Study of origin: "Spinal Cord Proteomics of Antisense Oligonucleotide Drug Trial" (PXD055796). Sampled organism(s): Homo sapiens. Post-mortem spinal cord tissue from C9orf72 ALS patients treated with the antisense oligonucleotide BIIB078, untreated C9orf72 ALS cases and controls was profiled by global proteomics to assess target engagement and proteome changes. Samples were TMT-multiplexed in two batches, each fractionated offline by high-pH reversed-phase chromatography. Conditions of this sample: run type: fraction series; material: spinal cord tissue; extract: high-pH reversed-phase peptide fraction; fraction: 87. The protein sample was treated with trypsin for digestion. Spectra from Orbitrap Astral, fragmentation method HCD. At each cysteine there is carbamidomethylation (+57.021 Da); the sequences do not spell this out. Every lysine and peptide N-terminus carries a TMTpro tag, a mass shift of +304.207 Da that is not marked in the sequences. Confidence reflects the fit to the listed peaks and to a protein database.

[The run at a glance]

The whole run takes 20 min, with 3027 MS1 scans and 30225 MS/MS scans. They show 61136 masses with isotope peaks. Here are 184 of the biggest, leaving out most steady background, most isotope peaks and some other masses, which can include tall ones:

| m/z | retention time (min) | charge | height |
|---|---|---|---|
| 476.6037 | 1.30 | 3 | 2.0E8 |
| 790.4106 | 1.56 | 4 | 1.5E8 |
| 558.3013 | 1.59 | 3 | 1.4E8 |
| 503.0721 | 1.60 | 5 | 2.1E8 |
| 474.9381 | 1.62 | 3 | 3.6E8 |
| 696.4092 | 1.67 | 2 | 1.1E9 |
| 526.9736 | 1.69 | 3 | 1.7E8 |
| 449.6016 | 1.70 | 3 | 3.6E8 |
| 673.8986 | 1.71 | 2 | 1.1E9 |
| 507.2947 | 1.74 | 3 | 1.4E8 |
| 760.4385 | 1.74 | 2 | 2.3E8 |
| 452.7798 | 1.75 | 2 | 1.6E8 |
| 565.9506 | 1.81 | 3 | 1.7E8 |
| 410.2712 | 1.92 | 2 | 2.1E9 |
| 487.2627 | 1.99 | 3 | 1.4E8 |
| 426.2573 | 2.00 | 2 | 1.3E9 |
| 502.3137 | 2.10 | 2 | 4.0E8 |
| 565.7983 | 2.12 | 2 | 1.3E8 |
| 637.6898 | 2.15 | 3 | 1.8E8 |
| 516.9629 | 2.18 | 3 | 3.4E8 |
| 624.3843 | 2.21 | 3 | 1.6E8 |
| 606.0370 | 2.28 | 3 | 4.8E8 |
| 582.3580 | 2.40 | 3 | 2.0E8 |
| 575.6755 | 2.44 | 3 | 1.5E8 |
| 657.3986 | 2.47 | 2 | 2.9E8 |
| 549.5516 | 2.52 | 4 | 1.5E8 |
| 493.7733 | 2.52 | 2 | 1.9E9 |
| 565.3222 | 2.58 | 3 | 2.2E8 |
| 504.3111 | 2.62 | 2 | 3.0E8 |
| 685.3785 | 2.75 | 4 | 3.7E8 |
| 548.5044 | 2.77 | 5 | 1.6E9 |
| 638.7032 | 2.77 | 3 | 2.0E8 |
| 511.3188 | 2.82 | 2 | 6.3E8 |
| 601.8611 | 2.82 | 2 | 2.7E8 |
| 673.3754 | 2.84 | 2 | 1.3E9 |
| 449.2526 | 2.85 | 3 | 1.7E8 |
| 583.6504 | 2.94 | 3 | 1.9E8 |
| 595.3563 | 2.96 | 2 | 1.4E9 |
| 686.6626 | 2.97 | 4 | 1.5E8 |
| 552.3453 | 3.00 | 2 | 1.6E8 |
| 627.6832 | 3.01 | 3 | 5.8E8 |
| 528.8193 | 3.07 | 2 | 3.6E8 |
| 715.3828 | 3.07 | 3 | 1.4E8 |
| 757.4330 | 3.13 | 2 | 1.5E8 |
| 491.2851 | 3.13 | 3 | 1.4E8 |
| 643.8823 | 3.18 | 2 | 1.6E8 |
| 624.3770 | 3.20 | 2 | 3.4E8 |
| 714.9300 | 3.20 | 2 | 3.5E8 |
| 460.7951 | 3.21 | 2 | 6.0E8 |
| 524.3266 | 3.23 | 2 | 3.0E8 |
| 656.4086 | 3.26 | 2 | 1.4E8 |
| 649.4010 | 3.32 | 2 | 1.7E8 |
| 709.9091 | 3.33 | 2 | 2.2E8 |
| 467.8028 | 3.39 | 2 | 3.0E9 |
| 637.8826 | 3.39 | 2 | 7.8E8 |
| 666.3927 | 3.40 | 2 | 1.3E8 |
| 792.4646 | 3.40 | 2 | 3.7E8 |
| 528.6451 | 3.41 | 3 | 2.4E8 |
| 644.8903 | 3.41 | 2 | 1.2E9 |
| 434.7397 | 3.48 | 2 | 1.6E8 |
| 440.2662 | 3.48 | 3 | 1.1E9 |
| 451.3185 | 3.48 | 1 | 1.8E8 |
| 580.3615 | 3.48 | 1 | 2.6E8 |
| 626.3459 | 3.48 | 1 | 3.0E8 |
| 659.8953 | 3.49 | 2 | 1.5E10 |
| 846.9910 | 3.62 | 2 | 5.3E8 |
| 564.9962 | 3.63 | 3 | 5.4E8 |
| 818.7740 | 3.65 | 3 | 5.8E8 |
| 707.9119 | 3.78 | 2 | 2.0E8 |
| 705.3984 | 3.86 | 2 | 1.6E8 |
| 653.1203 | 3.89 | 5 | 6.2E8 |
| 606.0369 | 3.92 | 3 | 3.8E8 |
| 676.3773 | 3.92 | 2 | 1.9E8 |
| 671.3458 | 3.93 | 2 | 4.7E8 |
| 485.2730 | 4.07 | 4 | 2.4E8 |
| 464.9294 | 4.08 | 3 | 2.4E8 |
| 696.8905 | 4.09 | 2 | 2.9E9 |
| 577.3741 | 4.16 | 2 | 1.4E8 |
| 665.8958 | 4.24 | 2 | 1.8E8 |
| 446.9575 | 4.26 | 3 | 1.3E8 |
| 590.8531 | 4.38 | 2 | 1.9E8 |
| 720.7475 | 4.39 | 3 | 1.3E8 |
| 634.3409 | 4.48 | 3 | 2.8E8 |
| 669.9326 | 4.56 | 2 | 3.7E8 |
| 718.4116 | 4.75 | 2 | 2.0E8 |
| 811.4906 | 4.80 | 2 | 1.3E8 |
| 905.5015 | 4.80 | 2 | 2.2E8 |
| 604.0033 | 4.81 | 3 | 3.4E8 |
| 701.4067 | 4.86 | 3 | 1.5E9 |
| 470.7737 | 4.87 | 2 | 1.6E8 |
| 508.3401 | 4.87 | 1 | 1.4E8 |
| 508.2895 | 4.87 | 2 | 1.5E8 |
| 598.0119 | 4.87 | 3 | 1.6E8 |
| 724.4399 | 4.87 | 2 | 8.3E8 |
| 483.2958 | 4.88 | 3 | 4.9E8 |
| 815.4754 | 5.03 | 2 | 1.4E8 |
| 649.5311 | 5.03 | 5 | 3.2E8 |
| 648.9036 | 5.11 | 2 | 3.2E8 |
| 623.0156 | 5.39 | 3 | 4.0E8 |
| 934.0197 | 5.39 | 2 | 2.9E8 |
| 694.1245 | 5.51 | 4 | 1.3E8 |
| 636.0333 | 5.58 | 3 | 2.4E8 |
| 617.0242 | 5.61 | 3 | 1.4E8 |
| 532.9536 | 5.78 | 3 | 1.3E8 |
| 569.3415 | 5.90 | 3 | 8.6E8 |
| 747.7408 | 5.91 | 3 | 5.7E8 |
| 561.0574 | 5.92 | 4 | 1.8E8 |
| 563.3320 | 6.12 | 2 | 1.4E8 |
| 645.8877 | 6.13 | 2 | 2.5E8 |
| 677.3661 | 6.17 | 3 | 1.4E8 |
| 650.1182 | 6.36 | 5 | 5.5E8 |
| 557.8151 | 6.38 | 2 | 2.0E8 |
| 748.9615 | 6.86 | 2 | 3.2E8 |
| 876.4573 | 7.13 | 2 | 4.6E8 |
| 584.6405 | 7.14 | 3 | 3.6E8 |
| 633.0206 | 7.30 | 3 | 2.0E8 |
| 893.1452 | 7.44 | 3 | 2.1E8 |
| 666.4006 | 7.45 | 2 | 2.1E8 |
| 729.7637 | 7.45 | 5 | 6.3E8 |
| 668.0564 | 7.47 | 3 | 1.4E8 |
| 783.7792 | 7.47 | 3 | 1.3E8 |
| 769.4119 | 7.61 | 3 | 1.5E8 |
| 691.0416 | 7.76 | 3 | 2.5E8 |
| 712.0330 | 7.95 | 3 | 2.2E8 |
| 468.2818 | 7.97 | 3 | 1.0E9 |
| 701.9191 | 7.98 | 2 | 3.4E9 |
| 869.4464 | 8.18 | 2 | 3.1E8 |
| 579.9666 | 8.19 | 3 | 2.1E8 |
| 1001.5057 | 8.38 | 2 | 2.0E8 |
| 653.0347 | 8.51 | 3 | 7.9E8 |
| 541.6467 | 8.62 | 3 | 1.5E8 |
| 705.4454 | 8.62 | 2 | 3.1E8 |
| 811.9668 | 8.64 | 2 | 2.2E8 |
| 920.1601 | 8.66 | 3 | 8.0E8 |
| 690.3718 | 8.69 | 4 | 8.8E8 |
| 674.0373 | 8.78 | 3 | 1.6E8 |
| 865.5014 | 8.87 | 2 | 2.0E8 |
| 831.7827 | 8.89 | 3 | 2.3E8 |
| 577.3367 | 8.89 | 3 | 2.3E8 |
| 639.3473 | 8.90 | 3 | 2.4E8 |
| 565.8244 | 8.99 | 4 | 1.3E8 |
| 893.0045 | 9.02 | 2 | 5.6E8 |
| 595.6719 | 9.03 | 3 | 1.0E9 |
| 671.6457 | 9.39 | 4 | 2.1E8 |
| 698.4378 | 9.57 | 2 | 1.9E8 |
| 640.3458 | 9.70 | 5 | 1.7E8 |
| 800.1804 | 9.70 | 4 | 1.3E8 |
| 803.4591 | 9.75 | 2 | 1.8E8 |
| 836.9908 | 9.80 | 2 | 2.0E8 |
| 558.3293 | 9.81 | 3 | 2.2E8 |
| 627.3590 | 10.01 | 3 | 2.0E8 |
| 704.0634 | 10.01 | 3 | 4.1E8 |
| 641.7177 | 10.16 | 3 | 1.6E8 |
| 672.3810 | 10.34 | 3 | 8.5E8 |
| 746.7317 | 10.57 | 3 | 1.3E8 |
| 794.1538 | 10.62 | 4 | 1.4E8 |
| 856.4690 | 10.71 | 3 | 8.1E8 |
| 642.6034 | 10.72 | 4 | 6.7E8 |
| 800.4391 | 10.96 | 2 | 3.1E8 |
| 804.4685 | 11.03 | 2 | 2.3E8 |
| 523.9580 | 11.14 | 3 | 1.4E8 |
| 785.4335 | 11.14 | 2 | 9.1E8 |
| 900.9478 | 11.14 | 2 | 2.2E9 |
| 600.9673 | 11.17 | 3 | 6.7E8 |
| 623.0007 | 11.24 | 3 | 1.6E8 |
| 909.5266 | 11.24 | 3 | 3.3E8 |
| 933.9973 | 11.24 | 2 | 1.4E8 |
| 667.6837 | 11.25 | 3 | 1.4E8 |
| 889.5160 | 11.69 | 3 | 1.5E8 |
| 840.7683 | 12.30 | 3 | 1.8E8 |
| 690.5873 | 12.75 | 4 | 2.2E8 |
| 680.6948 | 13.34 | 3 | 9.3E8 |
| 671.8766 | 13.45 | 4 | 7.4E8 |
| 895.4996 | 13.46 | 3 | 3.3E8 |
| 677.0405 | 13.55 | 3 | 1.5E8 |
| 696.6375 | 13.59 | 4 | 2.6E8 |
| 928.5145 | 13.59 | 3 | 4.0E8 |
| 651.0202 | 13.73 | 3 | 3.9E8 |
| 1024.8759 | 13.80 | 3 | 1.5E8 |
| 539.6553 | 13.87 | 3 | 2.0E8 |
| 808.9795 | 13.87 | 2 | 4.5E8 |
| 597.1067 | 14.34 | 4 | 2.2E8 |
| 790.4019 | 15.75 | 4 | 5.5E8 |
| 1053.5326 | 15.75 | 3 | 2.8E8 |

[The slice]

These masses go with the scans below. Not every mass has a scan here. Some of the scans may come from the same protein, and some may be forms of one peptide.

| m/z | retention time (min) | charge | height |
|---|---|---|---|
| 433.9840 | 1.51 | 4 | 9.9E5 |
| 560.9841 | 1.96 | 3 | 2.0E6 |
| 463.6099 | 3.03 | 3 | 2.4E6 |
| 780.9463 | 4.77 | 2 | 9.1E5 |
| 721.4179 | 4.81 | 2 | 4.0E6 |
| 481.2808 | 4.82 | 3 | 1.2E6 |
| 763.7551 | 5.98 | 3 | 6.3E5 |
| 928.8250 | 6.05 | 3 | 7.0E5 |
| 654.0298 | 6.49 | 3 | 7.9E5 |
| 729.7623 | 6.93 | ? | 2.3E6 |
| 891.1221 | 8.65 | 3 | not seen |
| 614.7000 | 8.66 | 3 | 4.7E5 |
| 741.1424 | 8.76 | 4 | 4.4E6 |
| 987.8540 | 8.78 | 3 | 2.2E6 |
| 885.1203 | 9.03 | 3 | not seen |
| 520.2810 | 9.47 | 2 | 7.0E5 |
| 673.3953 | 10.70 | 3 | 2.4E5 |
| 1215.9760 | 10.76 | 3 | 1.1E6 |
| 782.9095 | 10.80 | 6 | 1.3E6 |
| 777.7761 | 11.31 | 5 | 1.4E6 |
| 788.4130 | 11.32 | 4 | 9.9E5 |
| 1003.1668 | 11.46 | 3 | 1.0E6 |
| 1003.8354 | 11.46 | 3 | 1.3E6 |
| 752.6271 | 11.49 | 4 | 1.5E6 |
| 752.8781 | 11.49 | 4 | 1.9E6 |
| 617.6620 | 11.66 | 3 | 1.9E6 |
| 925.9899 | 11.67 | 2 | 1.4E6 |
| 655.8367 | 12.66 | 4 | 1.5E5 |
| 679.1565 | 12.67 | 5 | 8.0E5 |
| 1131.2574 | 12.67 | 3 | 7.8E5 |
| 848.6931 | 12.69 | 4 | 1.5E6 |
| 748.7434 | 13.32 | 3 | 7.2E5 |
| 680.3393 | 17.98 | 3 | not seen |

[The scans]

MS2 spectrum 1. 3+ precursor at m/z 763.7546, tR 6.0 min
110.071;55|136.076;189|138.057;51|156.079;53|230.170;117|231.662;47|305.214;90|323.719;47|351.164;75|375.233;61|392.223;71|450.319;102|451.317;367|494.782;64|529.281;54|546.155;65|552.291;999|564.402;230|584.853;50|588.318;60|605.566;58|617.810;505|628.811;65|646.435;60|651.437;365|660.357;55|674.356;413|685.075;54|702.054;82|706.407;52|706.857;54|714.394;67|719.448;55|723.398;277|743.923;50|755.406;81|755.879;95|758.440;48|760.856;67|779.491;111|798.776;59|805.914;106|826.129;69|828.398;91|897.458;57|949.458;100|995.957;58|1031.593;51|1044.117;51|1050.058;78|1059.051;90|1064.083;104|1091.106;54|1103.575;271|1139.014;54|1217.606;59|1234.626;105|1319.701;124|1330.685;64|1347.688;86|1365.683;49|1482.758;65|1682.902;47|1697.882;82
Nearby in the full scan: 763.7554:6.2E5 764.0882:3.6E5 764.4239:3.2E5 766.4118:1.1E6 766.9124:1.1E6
Possible sequences:
  RNVEGQDMLYQSLK [confident]
Marked peaks: 451.317 is y1; 564.402 is y2; 651.437 is y3; 779.491 is y4; 494.782 is b6^2+; 1103.575 is b7; 552.291 is b7^2+; 1234.626 is b8; 617.810 is b8^2+; 1347.688 is b9; 674.356 is b9^2+; 755.879 is b10^2+; 1697.882 is y12-NH3; 1217.606 is b8-NH3; 1330.685 is b9-NH3; 646.435 is a3; 1319.701 is a9; 136.076 is Y immonium; 305.214 is tag ion

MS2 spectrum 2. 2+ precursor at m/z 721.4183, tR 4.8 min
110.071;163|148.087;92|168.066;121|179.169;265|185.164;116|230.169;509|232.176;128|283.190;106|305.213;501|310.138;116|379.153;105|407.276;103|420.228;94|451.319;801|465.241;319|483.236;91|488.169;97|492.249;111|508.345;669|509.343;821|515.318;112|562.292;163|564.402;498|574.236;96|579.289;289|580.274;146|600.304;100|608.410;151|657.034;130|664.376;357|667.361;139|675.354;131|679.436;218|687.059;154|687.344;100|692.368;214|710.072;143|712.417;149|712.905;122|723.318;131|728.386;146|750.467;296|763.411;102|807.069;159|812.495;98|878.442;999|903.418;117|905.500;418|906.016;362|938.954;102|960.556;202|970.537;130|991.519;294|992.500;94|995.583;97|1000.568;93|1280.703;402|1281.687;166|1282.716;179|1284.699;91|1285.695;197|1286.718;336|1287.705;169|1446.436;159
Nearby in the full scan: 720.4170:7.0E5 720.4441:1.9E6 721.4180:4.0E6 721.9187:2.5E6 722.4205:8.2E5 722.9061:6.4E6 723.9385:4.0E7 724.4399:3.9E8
Possible sequences:
  CNIADIK [confident]
Marked peaks: 451.319 is y1; 564.402 is y2; 679.436 is y3; 750.467 is y4; 465.241 is b1; 579.289 is b2; 692.368 is b3; 763.411 is b4; 878.442 is b5; 991.519 is b6; 960.556 is y6-NH3; 675.354 is b3-NH3; 664.376 is a3; 712.417 is prec-H2O^2+; 712.905 is prec-NH3^2+; 305.213 is tag ion

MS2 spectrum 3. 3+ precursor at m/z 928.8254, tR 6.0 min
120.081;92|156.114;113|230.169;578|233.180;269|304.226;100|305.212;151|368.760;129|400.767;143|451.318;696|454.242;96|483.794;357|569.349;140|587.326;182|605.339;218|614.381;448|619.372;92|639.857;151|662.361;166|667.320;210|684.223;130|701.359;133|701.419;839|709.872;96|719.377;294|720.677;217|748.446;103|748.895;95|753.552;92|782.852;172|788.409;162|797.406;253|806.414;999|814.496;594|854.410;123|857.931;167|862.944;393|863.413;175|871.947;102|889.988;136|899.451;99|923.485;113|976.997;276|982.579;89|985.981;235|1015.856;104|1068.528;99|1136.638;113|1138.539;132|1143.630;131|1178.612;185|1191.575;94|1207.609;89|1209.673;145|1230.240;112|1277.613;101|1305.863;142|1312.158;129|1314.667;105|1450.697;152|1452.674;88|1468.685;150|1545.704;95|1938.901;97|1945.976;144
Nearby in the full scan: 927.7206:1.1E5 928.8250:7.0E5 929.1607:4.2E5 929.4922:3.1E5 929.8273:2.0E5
Possible sequences:
  KNDQDNNSSMIDISYK [confident]
Marked peaks: 451.318 is y1; 614.381 is y2; 701.419 is y3; 814.496 is y4; 587.326 is y7^2+; 788.409 is y11^2+; 483.794 is b3^2+; 1209.673 is b5; 605.339 is b5^2+; 662.361 is b6^2+; 719.377 is b7^2+; 806.414 is b9^2+; 871.947 is b10^2+; 985.981 is b12^2+; 797.406 is b9-H2O^2+; 862.944 is b10-H2O^2+; 863.413 is b10-NH3^2+; 976.997 is b12-H2O^2+; 305.212 is tag ion

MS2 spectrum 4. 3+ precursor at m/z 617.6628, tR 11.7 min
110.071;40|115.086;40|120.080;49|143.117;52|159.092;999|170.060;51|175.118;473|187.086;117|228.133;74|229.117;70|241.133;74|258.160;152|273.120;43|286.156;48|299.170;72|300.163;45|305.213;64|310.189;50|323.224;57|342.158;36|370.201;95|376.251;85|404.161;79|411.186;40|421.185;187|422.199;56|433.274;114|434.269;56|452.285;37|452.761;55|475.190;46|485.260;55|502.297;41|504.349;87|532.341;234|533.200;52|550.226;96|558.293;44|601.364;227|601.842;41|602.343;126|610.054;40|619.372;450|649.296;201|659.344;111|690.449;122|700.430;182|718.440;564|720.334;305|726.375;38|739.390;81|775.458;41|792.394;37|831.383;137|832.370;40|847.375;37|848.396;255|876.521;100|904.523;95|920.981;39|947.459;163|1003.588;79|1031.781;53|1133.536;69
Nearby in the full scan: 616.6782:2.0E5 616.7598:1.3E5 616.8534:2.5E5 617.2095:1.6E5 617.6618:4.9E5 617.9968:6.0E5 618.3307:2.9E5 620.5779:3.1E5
Possible sequences:
  AGVSVWVQAVEMDR [confident]
Marked peaks: 175.118 is y1; 421.185 is y3; 550.226 is y4; 649.296 is y5; 720.334 is y6; 848.396 is y7; 947.459 is y8; 1133.536 is y9; 376.251 is b1; 433.274 is b2; 532.341 is b3; 619.372 is b4; 718.440 is b5; 904.523 is b6; 1003.588 is b7; 273.120 is y2-NH3; 404.161 is y3-NH3; 533.200 is y4-NH3; 601.364 is b4-H2O; 700.430 is b5-H2O; 504.349 is a3; 690.449 is a5; 876.521 is a6; 228.133 is int. VQ; 229.117 is int. VE; 258.160 is int. VW-CO; 286.156 is int. VW; 299.170 is int. VQA; 159.092 is W immonium; 305.213 is tag ion

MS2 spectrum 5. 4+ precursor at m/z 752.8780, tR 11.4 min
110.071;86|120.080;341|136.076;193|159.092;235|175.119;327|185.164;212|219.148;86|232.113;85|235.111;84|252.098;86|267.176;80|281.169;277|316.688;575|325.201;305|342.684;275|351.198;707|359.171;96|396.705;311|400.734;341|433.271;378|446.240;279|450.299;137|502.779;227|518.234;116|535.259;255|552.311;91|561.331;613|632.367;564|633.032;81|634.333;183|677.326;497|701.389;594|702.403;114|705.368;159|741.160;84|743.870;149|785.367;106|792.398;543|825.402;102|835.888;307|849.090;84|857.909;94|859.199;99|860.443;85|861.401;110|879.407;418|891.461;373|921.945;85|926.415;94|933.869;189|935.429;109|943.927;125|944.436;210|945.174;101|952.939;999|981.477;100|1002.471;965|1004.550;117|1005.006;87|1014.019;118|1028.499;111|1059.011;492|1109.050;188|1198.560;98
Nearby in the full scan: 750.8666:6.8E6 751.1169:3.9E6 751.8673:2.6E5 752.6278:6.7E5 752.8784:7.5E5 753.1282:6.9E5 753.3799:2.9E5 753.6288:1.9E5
Possible sequences:
  GAQACVLVFSTTDRESFEAVSSWR selected as M+1 [confident]
Marked peaks: 175.119 is y1; 535.259 is y4; 634.333 is y5; 705.368 is y6; 981.477 is y8; 677.326 is y11^2+; 785.367 is y13^2+; 835.888 is y14^2+; 879.407 is y15^2+; 952.939 is y16^2+; 1002.471 is y17^2+; 1059.011 is y18^2+; 433.271 is b2; 561.331 is b3; 632.367 is b4; 792.398 is b5; 891.461 is b6; 1004.550 is b7; 1014.019 is b16^2+; 518.234 is y4-NH3; 943.927 is y16-H2O^2+; 944.436 is y16-NH3^2+; 1005.006 is b16-H2O^2+; 120.080 is F immonium; 159.092 is W immonium

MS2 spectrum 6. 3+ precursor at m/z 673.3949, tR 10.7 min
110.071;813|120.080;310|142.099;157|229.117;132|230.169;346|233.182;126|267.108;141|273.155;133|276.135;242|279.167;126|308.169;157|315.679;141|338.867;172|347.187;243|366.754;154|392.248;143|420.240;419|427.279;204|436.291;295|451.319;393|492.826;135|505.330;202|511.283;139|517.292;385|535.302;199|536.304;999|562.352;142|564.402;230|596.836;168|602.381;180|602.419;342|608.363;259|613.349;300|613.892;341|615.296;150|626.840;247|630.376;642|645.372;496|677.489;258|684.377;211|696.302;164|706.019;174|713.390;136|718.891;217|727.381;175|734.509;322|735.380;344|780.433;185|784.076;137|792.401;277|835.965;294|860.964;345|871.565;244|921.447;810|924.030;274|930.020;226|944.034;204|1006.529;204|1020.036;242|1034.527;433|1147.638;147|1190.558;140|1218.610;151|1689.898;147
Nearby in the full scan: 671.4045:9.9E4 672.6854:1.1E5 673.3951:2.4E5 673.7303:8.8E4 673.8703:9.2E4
Possible sequences:
  SIDDGELLHGILK [confident]
Marked peaks: 451.319 is y1; 564.402 is y2; 677.489 is y3; 734.509 is y4; 871.565 is y5; 436.291 is y5^2+; 492.826 is y6^2+; 613.892 is y8^2+; 392.248 is b1; 505.330 is b2; 735.380 is b4; 792.401 is b5; 921.447 is b6; 1034.527 is b7; 718.891 is b11-H2O^2+; 1006.529 is a7; 308.169 is int. LHG; 110.071 is H immonium

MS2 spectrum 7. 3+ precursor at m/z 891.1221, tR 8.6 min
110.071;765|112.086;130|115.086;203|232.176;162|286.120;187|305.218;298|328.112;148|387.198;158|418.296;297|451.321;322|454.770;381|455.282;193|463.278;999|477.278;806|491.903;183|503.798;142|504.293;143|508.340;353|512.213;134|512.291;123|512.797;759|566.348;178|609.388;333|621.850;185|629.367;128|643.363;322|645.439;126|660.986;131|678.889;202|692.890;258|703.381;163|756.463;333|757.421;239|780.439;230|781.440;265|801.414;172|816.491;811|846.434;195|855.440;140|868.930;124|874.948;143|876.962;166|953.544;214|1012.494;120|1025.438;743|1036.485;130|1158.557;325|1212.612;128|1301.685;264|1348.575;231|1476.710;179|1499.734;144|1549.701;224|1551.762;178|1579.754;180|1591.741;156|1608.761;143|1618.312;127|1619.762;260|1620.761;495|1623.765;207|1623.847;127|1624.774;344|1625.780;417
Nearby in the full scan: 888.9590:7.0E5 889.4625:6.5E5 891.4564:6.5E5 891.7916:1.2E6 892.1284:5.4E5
Possible sequences:
  ILNNGHAFNVEFDDSQDK [confident]
Marked peaks: 451.321 is y1; 566.348 is y2; 781.440 is y4; 1158.557 is y7; 418.296 is b1; 816.491 is b5; 953.544 is b6; 477.278 is b6^2+; 512.797 is b7^2+; 643.363 is b9^2+; 692.890 is b10^2+; 757.421 is b11^2+; 503.798 is b7-H2O^2+; 504.293 is b7-NH3^2+; 110.071 is H immonium

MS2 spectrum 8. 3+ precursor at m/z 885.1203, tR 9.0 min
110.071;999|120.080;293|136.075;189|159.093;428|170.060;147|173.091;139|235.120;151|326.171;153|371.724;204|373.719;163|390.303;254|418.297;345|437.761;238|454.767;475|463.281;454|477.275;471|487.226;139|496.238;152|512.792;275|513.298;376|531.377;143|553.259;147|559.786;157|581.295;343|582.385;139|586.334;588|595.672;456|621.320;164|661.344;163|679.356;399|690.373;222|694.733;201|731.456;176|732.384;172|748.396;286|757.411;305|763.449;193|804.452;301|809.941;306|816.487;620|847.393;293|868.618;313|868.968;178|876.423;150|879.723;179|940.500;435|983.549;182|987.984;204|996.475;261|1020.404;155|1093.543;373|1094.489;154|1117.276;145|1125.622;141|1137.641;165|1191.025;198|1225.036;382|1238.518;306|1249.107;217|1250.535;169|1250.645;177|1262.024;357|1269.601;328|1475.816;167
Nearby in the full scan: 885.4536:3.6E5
Possible sequences:
  ILNNGHAFNVEFD[-18.0106]DSQDK [doubtful]
  ILNNGHAFNVEFDD[-18.0106]SQDK [doubtful]
  ILNNGHAFNVE[-18.0106]FDDSQDK [doubtful]
  ILNNGHAFNVEFDDS[-18.0106]QDK [doubtful]
Marked peaks (best match): 1269.601 is y8; 418.297 is b1; 531.377 is b2; 816.487 is b5; 477.275 is b6^2+; 512.792 is b7^2+; 586.334 is b8^2+; 757.411 is b11^2+; 996.475 is y15-NH3^2+; 748.396 is b11-H2O^2+; 390.303 is a1; 110.071 is H immonium; 120.080 is F immonium

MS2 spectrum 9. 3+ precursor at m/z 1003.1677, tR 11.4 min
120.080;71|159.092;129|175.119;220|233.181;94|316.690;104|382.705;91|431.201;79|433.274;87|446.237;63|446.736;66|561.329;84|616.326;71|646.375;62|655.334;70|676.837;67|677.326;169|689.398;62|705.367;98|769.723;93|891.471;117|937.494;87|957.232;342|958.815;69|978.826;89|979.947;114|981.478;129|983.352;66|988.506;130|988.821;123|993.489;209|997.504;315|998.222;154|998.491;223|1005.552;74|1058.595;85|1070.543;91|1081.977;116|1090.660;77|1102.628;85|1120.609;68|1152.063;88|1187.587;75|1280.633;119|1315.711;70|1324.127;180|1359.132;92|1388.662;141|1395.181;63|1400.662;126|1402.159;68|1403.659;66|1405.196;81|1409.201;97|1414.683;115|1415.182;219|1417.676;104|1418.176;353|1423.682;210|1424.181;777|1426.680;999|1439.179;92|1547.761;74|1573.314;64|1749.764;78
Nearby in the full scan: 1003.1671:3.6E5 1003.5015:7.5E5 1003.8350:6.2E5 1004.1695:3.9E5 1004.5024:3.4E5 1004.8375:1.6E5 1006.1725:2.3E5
Possible sequences:
  GAQACVLVFSTTDRESFEAVSSWR [fairly confident]
Marked peaks: 175.119 is y1; 705.367 is y6; 981.478 is y8; 677.326 is y11^2+; 433.274 is b2; 561.329 is b3; 891.471 is b6; 1152.063 is b18^2+; 1187.587 is b19^2+; 1280.633 is b21^2+; 431.201 is y3-NH3; 616.326 is y5-H2O; 997.504 is prec-NH3^3+; 120.080 is F immonium; 159.092 is W immonium

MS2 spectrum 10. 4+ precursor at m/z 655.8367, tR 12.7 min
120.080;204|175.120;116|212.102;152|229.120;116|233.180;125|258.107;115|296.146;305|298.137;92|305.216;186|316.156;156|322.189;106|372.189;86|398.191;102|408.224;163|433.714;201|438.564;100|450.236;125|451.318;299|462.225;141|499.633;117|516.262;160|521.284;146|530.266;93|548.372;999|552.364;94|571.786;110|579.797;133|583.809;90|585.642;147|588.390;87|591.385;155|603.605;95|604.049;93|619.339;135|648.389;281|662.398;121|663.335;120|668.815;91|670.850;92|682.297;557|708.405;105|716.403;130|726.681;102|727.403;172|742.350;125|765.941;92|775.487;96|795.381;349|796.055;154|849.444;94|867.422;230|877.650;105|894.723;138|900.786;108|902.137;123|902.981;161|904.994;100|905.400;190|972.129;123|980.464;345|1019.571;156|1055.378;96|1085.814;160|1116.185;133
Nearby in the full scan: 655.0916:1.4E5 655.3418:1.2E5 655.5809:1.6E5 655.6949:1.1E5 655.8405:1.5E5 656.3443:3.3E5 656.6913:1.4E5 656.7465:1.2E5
Possible sequences:
  GHLDSMNVSLN[+0.9840]QEDLNLLFR [tentative]
  GHLDSMNVSLNQ[+0.9840]EDLNLLFR [doubtful]
Marked peaks (best match): 175.120 is y1; 322.189 is y2; 662.398 is y5; 775.487 is y6; 1019.571 is y8; 727.403 is b4; 530.266 is b7^2+; 579.797 is b8^2+; 670.850 is b10-H2O^2+; 120.080 is F immonium; 305.216 is tag ion

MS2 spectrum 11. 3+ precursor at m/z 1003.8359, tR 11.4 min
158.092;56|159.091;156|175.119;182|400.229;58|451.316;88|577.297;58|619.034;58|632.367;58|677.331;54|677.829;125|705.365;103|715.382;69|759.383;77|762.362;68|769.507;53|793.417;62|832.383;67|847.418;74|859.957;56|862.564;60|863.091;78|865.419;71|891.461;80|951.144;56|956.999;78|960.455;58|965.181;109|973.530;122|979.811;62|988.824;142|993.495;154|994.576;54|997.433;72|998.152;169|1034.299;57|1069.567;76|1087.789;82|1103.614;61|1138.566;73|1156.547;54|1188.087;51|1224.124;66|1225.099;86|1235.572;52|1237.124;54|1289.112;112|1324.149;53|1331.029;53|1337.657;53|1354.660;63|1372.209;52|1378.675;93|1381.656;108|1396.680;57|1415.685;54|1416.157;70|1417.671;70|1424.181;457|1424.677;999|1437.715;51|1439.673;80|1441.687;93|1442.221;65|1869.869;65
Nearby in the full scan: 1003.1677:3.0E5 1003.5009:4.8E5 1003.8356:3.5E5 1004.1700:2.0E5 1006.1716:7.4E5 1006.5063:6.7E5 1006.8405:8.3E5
Possible sequences:
  GAQACVLVFSTTDRESFEAVSSWR selected as M+2 [fairly confident]
Marked peaks: 175.119 is y1; 705.365 is y6; 677.331 is y11^2+; 632.367 is b4; 891.461 is b6; 1103.614 is b8; 1237.124 is b20^2+; 1324.149 is b22^2+; 158.092 is y1-NH3; 159.091 is W immonium; 677.829 is y11^2+ isotope

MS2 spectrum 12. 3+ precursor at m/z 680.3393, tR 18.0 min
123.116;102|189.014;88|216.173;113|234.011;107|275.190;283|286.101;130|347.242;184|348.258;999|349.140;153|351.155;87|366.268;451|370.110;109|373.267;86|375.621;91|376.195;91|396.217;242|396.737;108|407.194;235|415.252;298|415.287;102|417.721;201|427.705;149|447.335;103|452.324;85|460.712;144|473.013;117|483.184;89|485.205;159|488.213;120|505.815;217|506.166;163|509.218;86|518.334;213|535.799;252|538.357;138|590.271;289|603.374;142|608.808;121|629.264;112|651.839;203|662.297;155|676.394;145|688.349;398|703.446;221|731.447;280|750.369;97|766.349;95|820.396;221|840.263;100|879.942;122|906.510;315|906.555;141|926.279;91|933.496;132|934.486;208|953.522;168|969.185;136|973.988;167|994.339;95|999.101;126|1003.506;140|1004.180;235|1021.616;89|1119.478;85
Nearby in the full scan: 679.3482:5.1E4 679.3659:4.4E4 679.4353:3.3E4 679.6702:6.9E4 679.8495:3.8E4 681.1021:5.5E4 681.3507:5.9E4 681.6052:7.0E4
Possible sequences: no reliable match

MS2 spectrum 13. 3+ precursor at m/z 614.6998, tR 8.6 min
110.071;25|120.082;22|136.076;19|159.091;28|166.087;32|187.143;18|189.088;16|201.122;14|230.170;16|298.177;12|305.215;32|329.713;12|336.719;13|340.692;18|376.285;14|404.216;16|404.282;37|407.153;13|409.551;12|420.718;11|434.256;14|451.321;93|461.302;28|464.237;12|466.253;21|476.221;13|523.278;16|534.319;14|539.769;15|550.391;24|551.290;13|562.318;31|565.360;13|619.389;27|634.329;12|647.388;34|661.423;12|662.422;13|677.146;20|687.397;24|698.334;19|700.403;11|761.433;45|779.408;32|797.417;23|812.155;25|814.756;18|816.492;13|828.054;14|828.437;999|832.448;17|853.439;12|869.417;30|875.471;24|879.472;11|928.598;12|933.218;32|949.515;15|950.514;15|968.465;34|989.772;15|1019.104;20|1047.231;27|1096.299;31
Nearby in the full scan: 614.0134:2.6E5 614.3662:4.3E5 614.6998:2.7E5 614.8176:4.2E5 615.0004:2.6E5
Possible sequences:
  VLDTDTITQVK selected as M+1 [tentative]
Marked peaks: 451.321 is y1; 550.391 is y2; 404.282 is b1; 949.515 is b6; 661.423 is y3-NH3; 376.285 is a1; 305.215 is tag ion; 662.422 is y3-NH3 isotope; 950.514 is b6 isotope

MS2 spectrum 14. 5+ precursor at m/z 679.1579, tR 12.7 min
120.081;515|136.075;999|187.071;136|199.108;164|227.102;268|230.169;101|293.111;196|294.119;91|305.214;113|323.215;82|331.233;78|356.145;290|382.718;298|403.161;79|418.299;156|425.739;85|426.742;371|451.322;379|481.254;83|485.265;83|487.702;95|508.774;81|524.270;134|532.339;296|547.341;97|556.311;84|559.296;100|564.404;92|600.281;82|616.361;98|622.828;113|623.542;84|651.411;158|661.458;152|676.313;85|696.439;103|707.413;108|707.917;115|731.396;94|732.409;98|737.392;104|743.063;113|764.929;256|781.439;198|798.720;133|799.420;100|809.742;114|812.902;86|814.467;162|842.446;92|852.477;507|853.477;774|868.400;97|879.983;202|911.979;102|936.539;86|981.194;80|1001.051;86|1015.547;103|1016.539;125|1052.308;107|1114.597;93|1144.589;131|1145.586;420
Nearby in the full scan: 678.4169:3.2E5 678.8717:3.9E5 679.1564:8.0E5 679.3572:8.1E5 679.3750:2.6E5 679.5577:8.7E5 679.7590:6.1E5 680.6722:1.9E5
Possible sequences:
  LNFNGEGEPEELMVDNWRPAQPLK [confident]
Marked peaks: 451.322 is y1; 564.404 is y2; 661.458 is y3; 331.233 is y3^2+; 707.413 is y9^2+; 764.929 is y10^2+; 814.467 is y11^2+; 879.983 is y12^2+; 936.539 is y13^2+; 1001.051 is y14^2+; 743.063 is y16^3+; 418.299 is b1; 532.339 is b2; 651.411 is a3; 356.145 is int. EPE; 120.081 is F immonium; 305.214 is tag ion; 707.917 is y9^2+ isotope

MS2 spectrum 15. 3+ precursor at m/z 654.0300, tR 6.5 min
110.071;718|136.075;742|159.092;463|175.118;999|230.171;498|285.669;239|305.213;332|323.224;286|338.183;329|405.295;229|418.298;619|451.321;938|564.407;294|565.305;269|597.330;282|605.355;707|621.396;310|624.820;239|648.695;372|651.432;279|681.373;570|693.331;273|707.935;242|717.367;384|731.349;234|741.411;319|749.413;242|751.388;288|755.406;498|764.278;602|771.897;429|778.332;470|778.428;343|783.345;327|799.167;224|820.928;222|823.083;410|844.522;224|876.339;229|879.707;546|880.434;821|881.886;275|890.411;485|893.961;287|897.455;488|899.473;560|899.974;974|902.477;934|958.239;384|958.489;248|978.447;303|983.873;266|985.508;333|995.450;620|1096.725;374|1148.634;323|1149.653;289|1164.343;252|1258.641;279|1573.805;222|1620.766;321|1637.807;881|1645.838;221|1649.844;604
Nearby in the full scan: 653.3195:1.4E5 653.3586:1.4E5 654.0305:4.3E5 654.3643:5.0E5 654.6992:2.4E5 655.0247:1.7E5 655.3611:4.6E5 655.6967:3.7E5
Possible sequences:
  IKDDEWNIYR [confident]
Marked peaks: 175.118 is y1; 338.183 is y2; 565.305 is y4; 751.388 is y5; 880.434 is y6; 995.450 is y7; 771.897 is y9^2+; 418.298 is b1; 605.355 is b5^2+; 755.406 is b7^2+; 978.447 is y7-NH3; 136.075 is Y immonium; 159.092 is W immonium; 305.213 is tag ion

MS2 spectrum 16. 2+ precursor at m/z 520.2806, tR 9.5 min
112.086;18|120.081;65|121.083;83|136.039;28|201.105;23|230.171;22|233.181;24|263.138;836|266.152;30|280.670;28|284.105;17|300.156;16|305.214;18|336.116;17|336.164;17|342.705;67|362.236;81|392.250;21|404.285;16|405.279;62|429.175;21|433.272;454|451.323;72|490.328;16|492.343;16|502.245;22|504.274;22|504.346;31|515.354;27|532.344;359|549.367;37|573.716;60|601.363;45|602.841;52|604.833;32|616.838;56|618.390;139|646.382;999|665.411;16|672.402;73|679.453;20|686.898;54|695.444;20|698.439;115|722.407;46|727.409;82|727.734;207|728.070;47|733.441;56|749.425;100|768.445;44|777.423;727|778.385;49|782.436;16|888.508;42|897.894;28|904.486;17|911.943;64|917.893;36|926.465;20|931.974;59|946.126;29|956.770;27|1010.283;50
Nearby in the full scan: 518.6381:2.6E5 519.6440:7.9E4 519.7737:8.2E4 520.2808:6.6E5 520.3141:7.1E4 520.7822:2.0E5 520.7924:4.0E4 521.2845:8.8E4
Possible sequences:
  GAVNMPF [fairly confident]
Marked peaks: 263.138 is y2; 362.236 is b1; 433.272 is b2; 532.344 is b3; 646.382 is b4; 777.423 is b5; 405.279 is a2; 504.346 is a3; 618.390 is a4; 749.425 is a5; 120.081 is F immonium; 305.214 is tag ion

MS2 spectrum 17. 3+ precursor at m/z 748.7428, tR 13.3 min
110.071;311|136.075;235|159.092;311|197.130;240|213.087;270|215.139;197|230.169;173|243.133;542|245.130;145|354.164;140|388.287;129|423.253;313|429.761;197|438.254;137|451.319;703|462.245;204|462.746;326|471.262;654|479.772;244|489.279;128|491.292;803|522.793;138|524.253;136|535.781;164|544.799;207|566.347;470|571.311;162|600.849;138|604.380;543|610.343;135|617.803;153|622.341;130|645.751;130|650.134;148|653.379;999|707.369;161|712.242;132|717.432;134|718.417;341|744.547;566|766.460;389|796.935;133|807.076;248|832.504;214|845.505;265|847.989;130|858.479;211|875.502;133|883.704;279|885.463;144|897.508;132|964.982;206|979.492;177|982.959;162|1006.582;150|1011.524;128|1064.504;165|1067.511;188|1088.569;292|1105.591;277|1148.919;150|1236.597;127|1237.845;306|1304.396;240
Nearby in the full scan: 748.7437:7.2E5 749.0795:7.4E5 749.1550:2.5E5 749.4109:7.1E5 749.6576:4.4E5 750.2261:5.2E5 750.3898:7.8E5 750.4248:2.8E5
Possible sequences:
  WLNR[+0.9840]TELEMLSDK [fairly confident]
Marked peaks: 451.319 is y1; 566.347 is y2; 653.379 is y3; 766.460 is y4; 897.508 is y5; 491.292 is b1; 604.380 is b2; 718.417 is b3; 875.502 is b4; 438.254 is b4^2+; 1105.591 is b6; 858.479 is b4-NH3; 479.772 is b5-H2O^2+; 1088.569 is b6-NH3; 159.092 is W immonium

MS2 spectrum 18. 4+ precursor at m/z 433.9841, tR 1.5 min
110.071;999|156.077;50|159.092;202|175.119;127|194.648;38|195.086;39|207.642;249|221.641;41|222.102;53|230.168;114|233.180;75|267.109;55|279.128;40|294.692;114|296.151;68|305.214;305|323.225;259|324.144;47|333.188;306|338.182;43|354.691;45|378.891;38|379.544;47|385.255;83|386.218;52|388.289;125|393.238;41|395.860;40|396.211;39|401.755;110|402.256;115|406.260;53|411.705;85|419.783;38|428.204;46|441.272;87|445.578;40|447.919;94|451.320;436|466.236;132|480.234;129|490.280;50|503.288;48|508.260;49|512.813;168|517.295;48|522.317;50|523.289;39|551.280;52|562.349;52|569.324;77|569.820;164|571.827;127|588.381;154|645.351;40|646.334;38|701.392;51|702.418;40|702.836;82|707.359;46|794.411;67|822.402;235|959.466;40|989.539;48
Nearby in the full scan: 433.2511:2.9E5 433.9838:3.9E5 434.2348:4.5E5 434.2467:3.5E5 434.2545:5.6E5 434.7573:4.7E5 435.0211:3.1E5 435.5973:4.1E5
Possible sequences:
  HN[-17.0265]GPEHWHK [doubtful]
Marked peaks: 451.320 is y1; 588.381 is y2; 294.692 is y2^2+; 646.334 is y8^2+; 221.641 is b1^2+; 822.402 is b5; 411.705 is b5^2+; 959.466 is b6; 480.234 is b6^2+; 428.204 is b8^3+; 338.182 is b4-H2O^2+; 794.411 is a5; 110.071 is H immonium; 159.092 is W immonium; 305.214 is tag ion

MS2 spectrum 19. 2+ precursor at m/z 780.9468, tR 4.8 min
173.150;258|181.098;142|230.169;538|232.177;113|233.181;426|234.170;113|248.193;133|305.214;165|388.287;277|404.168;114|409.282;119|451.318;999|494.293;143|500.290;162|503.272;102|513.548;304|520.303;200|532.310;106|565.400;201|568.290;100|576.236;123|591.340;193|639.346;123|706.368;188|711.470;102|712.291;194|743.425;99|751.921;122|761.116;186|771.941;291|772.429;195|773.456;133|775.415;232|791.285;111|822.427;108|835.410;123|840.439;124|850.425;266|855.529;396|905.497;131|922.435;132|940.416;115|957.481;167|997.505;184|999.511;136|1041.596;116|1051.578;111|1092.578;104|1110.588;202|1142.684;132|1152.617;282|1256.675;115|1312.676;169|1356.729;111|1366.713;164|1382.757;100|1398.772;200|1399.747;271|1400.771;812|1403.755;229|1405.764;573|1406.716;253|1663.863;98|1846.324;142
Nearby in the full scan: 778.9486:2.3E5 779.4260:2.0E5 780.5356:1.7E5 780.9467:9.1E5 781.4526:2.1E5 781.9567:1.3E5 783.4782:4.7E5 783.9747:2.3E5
Possible sequences:
  SQADGSFLK [confident]
Marked peaks: 451.318 is y1; 711.470 is y3; 855.529 is y5; 1041.596 is y7; 520.303 is b2; 591.340 is b3; 706.368 is b4; 850.425 is b6; 997.505 is b7; 1110.588 is b8; 1152.617 is y8-NH3; 503.272 is b2-NH3; 1092.578 is b8-H2O; 822.427 is a6; 771.941 is prec-H2O^2+; 772.429 is prec-NH3^2+; 305.214 is tag ion

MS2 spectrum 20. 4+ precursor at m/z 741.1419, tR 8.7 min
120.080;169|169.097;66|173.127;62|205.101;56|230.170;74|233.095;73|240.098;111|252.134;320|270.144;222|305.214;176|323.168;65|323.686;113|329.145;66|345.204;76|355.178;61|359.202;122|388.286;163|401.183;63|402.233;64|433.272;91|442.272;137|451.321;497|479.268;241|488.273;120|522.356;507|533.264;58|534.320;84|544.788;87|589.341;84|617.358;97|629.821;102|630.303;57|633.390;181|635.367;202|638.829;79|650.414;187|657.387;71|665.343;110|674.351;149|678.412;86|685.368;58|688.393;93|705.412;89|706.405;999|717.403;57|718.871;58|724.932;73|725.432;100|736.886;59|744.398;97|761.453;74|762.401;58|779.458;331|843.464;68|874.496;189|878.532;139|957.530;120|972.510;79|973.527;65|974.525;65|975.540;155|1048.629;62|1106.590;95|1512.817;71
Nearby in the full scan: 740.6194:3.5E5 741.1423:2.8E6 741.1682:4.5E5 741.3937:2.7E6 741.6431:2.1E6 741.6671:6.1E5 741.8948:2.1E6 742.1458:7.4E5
Possible sequences:
  QTTAPATMSTAASGTTMGLVEQAK [confident]
Marked peaks: 451.321 is y1; 522.356 is y2; 650.414 is y3; 779.458 is y4; 878.532 is y5; 1048.629 is y7; 433.272 is b1; 534.320 is b2; 635.367 is b3; 706.405 is b4; 874.496 is b6; 975.540 is b7; 1106.590 is b8; 633.390 is y3-NH3; 761.453 is y4-H2O; 617.358 is b3-H2O; 688.393 is b4-H2O; 957.530 is b7-H2O; 678.412 is a4; 736.886 is prec-NH3^4+; 169.097 is int. AP; 205.101 is int. TM-CO; 233.095 is int. TM; 252.134 is int. TAP-H2O; 270.144 is int. TAP; 329.145 is int. EQA; 401.183 is int. PATM; 305.214 is tag ion

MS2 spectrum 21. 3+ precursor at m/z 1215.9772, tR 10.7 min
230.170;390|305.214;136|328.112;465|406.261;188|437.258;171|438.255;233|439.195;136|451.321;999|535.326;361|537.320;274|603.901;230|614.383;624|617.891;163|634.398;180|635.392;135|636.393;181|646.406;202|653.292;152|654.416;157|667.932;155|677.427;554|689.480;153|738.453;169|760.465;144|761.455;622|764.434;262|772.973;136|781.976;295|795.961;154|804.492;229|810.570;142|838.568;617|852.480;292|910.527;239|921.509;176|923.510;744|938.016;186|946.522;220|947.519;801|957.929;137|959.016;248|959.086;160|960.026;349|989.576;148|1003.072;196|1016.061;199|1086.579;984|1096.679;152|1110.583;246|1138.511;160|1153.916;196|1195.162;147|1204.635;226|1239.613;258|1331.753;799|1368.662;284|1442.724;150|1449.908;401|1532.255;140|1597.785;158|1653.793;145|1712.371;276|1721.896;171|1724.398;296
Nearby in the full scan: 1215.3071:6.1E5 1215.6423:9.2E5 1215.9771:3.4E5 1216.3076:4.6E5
Possible sequences:
  TKPIWTRN[+0.9840]PDDITQEEYGEFYK selected as M+2 [tentative]
  TKPIWTRNPDDITQEEYGEFYK selected as M+3 [tentative]
  TKPIWTRNPDDITQ[+0.9840]EEYGEFYK selected as M+2 [doubtful]
Marked peaks (best match): 451.321 is y1; 614.383 is y2; 761.455 is y3; 947.519 is y5; 1110.583 is y6; 1239.613 is y7; 1368.662 is y8; 1597.785 is y10; 406.261 is b1; 838.568 is b2; 617.891 is b5^2+; 959.016 is b11-NH3^2+; 810.570 is a2; 328.112 is int. N[+0.9840]PD; 305.214 is tag ion

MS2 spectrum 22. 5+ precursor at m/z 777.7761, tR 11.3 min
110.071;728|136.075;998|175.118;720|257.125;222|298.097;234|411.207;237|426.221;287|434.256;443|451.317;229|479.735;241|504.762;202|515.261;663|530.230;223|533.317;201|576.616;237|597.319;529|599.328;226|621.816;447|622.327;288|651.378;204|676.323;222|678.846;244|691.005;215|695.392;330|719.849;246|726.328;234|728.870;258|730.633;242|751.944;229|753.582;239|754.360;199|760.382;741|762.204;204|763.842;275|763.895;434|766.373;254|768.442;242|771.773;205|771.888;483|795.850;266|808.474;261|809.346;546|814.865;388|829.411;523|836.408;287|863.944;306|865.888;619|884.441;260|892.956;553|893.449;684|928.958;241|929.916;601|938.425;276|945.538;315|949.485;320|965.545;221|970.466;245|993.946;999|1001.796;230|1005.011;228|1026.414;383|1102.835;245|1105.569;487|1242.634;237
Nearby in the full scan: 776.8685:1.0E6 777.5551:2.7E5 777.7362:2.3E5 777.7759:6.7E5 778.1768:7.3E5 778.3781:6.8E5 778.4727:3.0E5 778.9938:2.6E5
Possible sequences:
  EYYSEADASHCIQQILESVNHCHLNGIVHR selected as M+1 [fairly confident]
Marked peaks: 175.118 is y1; 695.392 is y6; 808.474 is y7; 945.538 is y8; 1105.569 is y9; 1242.634 is y10; 621.816 is y10^2+; 678.846 is y11^2+; 771.888 is y13^2+; 836.408 is y14^2+; 892.956 is y15^2+; 949.485 is y16^2+; 884.441 is y22^3+; 434.256 is b1; 597.319 is b2; 760.382 is b3; 809.346 is b11^2+; 865.888 is b12^2+; 929.916 is b13^2+; 993.946 is b14^2+; 719.849 is y12-NH3^2+; 1005.011 is y17-NH3^2+; 829.411 is b4-H2O; 257.125 is int. QQ; 298.097 is int. HC; 110.071 is H immonium; 136.075 is Y immonium

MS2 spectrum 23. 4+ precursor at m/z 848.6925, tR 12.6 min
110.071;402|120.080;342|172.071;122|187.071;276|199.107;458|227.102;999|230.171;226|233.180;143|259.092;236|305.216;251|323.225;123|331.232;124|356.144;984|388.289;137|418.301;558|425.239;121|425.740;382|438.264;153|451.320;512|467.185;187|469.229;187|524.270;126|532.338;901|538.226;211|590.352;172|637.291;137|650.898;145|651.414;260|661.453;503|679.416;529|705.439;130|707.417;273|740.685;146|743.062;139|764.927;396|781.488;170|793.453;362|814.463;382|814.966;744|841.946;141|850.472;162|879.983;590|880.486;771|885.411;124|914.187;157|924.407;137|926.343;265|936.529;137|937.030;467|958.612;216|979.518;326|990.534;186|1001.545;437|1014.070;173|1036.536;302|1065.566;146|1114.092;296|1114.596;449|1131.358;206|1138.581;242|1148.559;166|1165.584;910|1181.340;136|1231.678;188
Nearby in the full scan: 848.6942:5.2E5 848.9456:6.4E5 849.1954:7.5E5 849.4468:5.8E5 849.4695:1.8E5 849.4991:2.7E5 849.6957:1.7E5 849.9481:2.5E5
The same neutral mass as scan 14, in a different charge state and at about the same time. The peaks in common include scan 14's y3, y3^2+, y9^2+, y10^2+, y11^2+, y12^2+, y13^2+ and y16^3+.
Possible sequences:
  LNFNGEGEPEELMVDNWRPAQPLK [confident]
Marked peaks: 451.320 is y1; 661.453 is y3; 331.232 is y3^2+; 707.417 is y9^2+; 764.927 is y10^2+; 814.463 is y11^2+; 879.983 is y12^2+; 936.529 is y13^2+; 1065.566 is y15^2+; 1114.092 is y16^2+; 743.062 is y16^3+; 418.301 is b1; 532.338 is b2; 679.416 is b3; 793.453 is b4; 850.472 is b5; 979.518 is b6; 1036.536 is b7; 1165.584 is b8; 1148.559 is b8-NH3; 651.414 is a3; 172.071 is int. NG; 187.071 is int. GE; 199.107 is int. EP-CO; 227.102 is int. EP; 259.092 is int. EE; 356.144 is int. EPE; 469.229 is int. PEEL; 120.080 is F immonium; 305.216 is tag ion; 814.966 is y11^2+ isotope; 880.486 is y12^2+ isotope; 1114.596 is y16^2+ isotope

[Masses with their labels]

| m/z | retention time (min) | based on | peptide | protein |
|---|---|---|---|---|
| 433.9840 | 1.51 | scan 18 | HN[-17.0265]GPEHWHK (only a guess) | CA2, if the peptide is right |
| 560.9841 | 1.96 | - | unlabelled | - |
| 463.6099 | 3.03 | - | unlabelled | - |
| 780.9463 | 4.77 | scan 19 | SQADGSFLK | UTRN |
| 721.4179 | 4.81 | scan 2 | CNIADIK | VPS13C |
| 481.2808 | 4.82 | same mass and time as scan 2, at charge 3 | CNIADIK | VPS13C |
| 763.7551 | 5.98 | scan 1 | RNVEGQDMLYQSLK | AP1B1 (or a close relative) |
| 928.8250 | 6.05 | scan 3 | KNDQDNNSSMIDISYK | VPS13C |
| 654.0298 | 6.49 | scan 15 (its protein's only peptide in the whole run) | IKDDEWNIYR | SNX29 (rests on one peptide) |
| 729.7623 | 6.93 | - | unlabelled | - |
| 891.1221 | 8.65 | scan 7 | ILNNGHAFNVEFDDSQDK | CA2 |
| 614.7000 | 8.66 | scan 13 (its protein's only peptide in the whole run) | VLDTDTITQVK selected as M+1 (uncertain) | PLXNB3, if the peptide is right (rests on one peptide) |
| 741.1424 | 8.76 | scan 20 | QTTAPATMSTAASGTTMGLVEQAK | CAMK2B |
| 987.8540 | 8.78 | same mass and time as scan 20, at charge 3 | QTTAPATMSTAASGTTMGLVEQAK | CAMK2B |
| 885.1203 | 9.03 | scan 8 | ILNNGHAFNVEFD[-18.0106]DSQDK (only a guess) | CA2, if the peptide is right |
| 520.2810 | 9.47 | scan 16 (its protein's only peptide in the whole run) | GAVNMPF | TST (rests on one peptide) |
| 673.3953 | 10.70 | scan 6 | SIDDGELLHGILK | LTN1 |
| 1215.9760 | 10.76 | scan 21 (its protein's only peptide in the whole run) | TKPIWTRN[+0.9840]PDDITQEEYGEFYK selected as M+2 (uncertain) | HSP90AB1 (rests on one peptide) |
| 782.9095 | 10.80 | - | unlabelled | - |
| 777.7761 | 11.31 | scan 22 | EYYSEADASHCIQQILESVNHCHLNGIVHR selected as M+1 | - |
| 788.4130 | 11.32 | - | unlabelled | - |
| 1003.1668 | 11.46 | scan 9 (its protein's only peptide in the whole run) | GAQACVLVFSTTDRESFEAVSSWR | RAB23 (rests on one peptide) |
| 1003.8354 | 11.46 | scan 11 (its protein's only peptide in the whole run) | GAQACVLVFSTTDRESFEAVSSWR selected as M+2 | RAB23 (rests on one peptide) |
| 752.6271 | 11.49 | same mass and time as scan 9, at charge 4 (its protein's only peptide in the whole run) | GAQACVLVFSTTDRESFEAVSSWR | RAB23 (rests on one peptide) |
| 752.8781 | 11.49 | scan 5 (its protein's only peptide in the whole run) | GAQACVLVFSTTDRESFEAVSSWR selected as M+1 | RAB23 (rests on one peptide) |
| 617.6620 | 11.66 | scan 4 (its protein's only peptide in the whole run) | AGVSVWVQAVEMDR | STARD10 (rests on one peptide) |
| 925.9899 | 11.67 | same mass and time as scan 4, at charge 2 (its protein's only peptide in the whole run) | AGVSVWVQAVEMDR | STARD10 (rests on one peptide) |
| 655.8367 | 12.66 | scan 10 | GHLDSMNVSLN[+0.9840]QEDLNLLFR (only a guess) | VPS13C, if the peptide is right |
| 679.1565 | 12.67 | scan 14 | LNFNGEGEPEELMVDNWRPAQPLK | CA2 |
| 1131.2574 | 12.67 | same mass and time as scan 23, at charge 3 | LNFNGEGEPEELMVDNWRPAQPLK | CA2 |
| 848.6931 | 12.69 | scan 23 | LNFNGEGEPEELMVDNWRPAQPLK | CA2 |
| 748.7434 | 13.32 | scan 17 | WLNR[+0.9840]TELEMLSDK | UTRN |
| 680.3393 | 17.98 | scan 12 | unlabelled | - |

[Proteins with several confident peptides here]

- Scans 2 and 3: 2 peptides of Intermembrane lipid transfer protein VPS13C (VPS13C, Q709C8). These scans cover residues 1617-1623 and 2018-2033 of its 3753 residues. Scan 10 may belong here too.
- Scans 7, 14 and 23: 2 peptides of Carbonic anhydrase 2 (CA2, P00918). These scans cover residues 59-76 and 228-251 of its 260 residues. Scans 8 and 18 may belong here too.
- Scans 17 and 19: 2 peptides of Utrophin (UTRN, P46939). These scans cover residues 2047-2055 and 2138-2150 of its 3433 residues.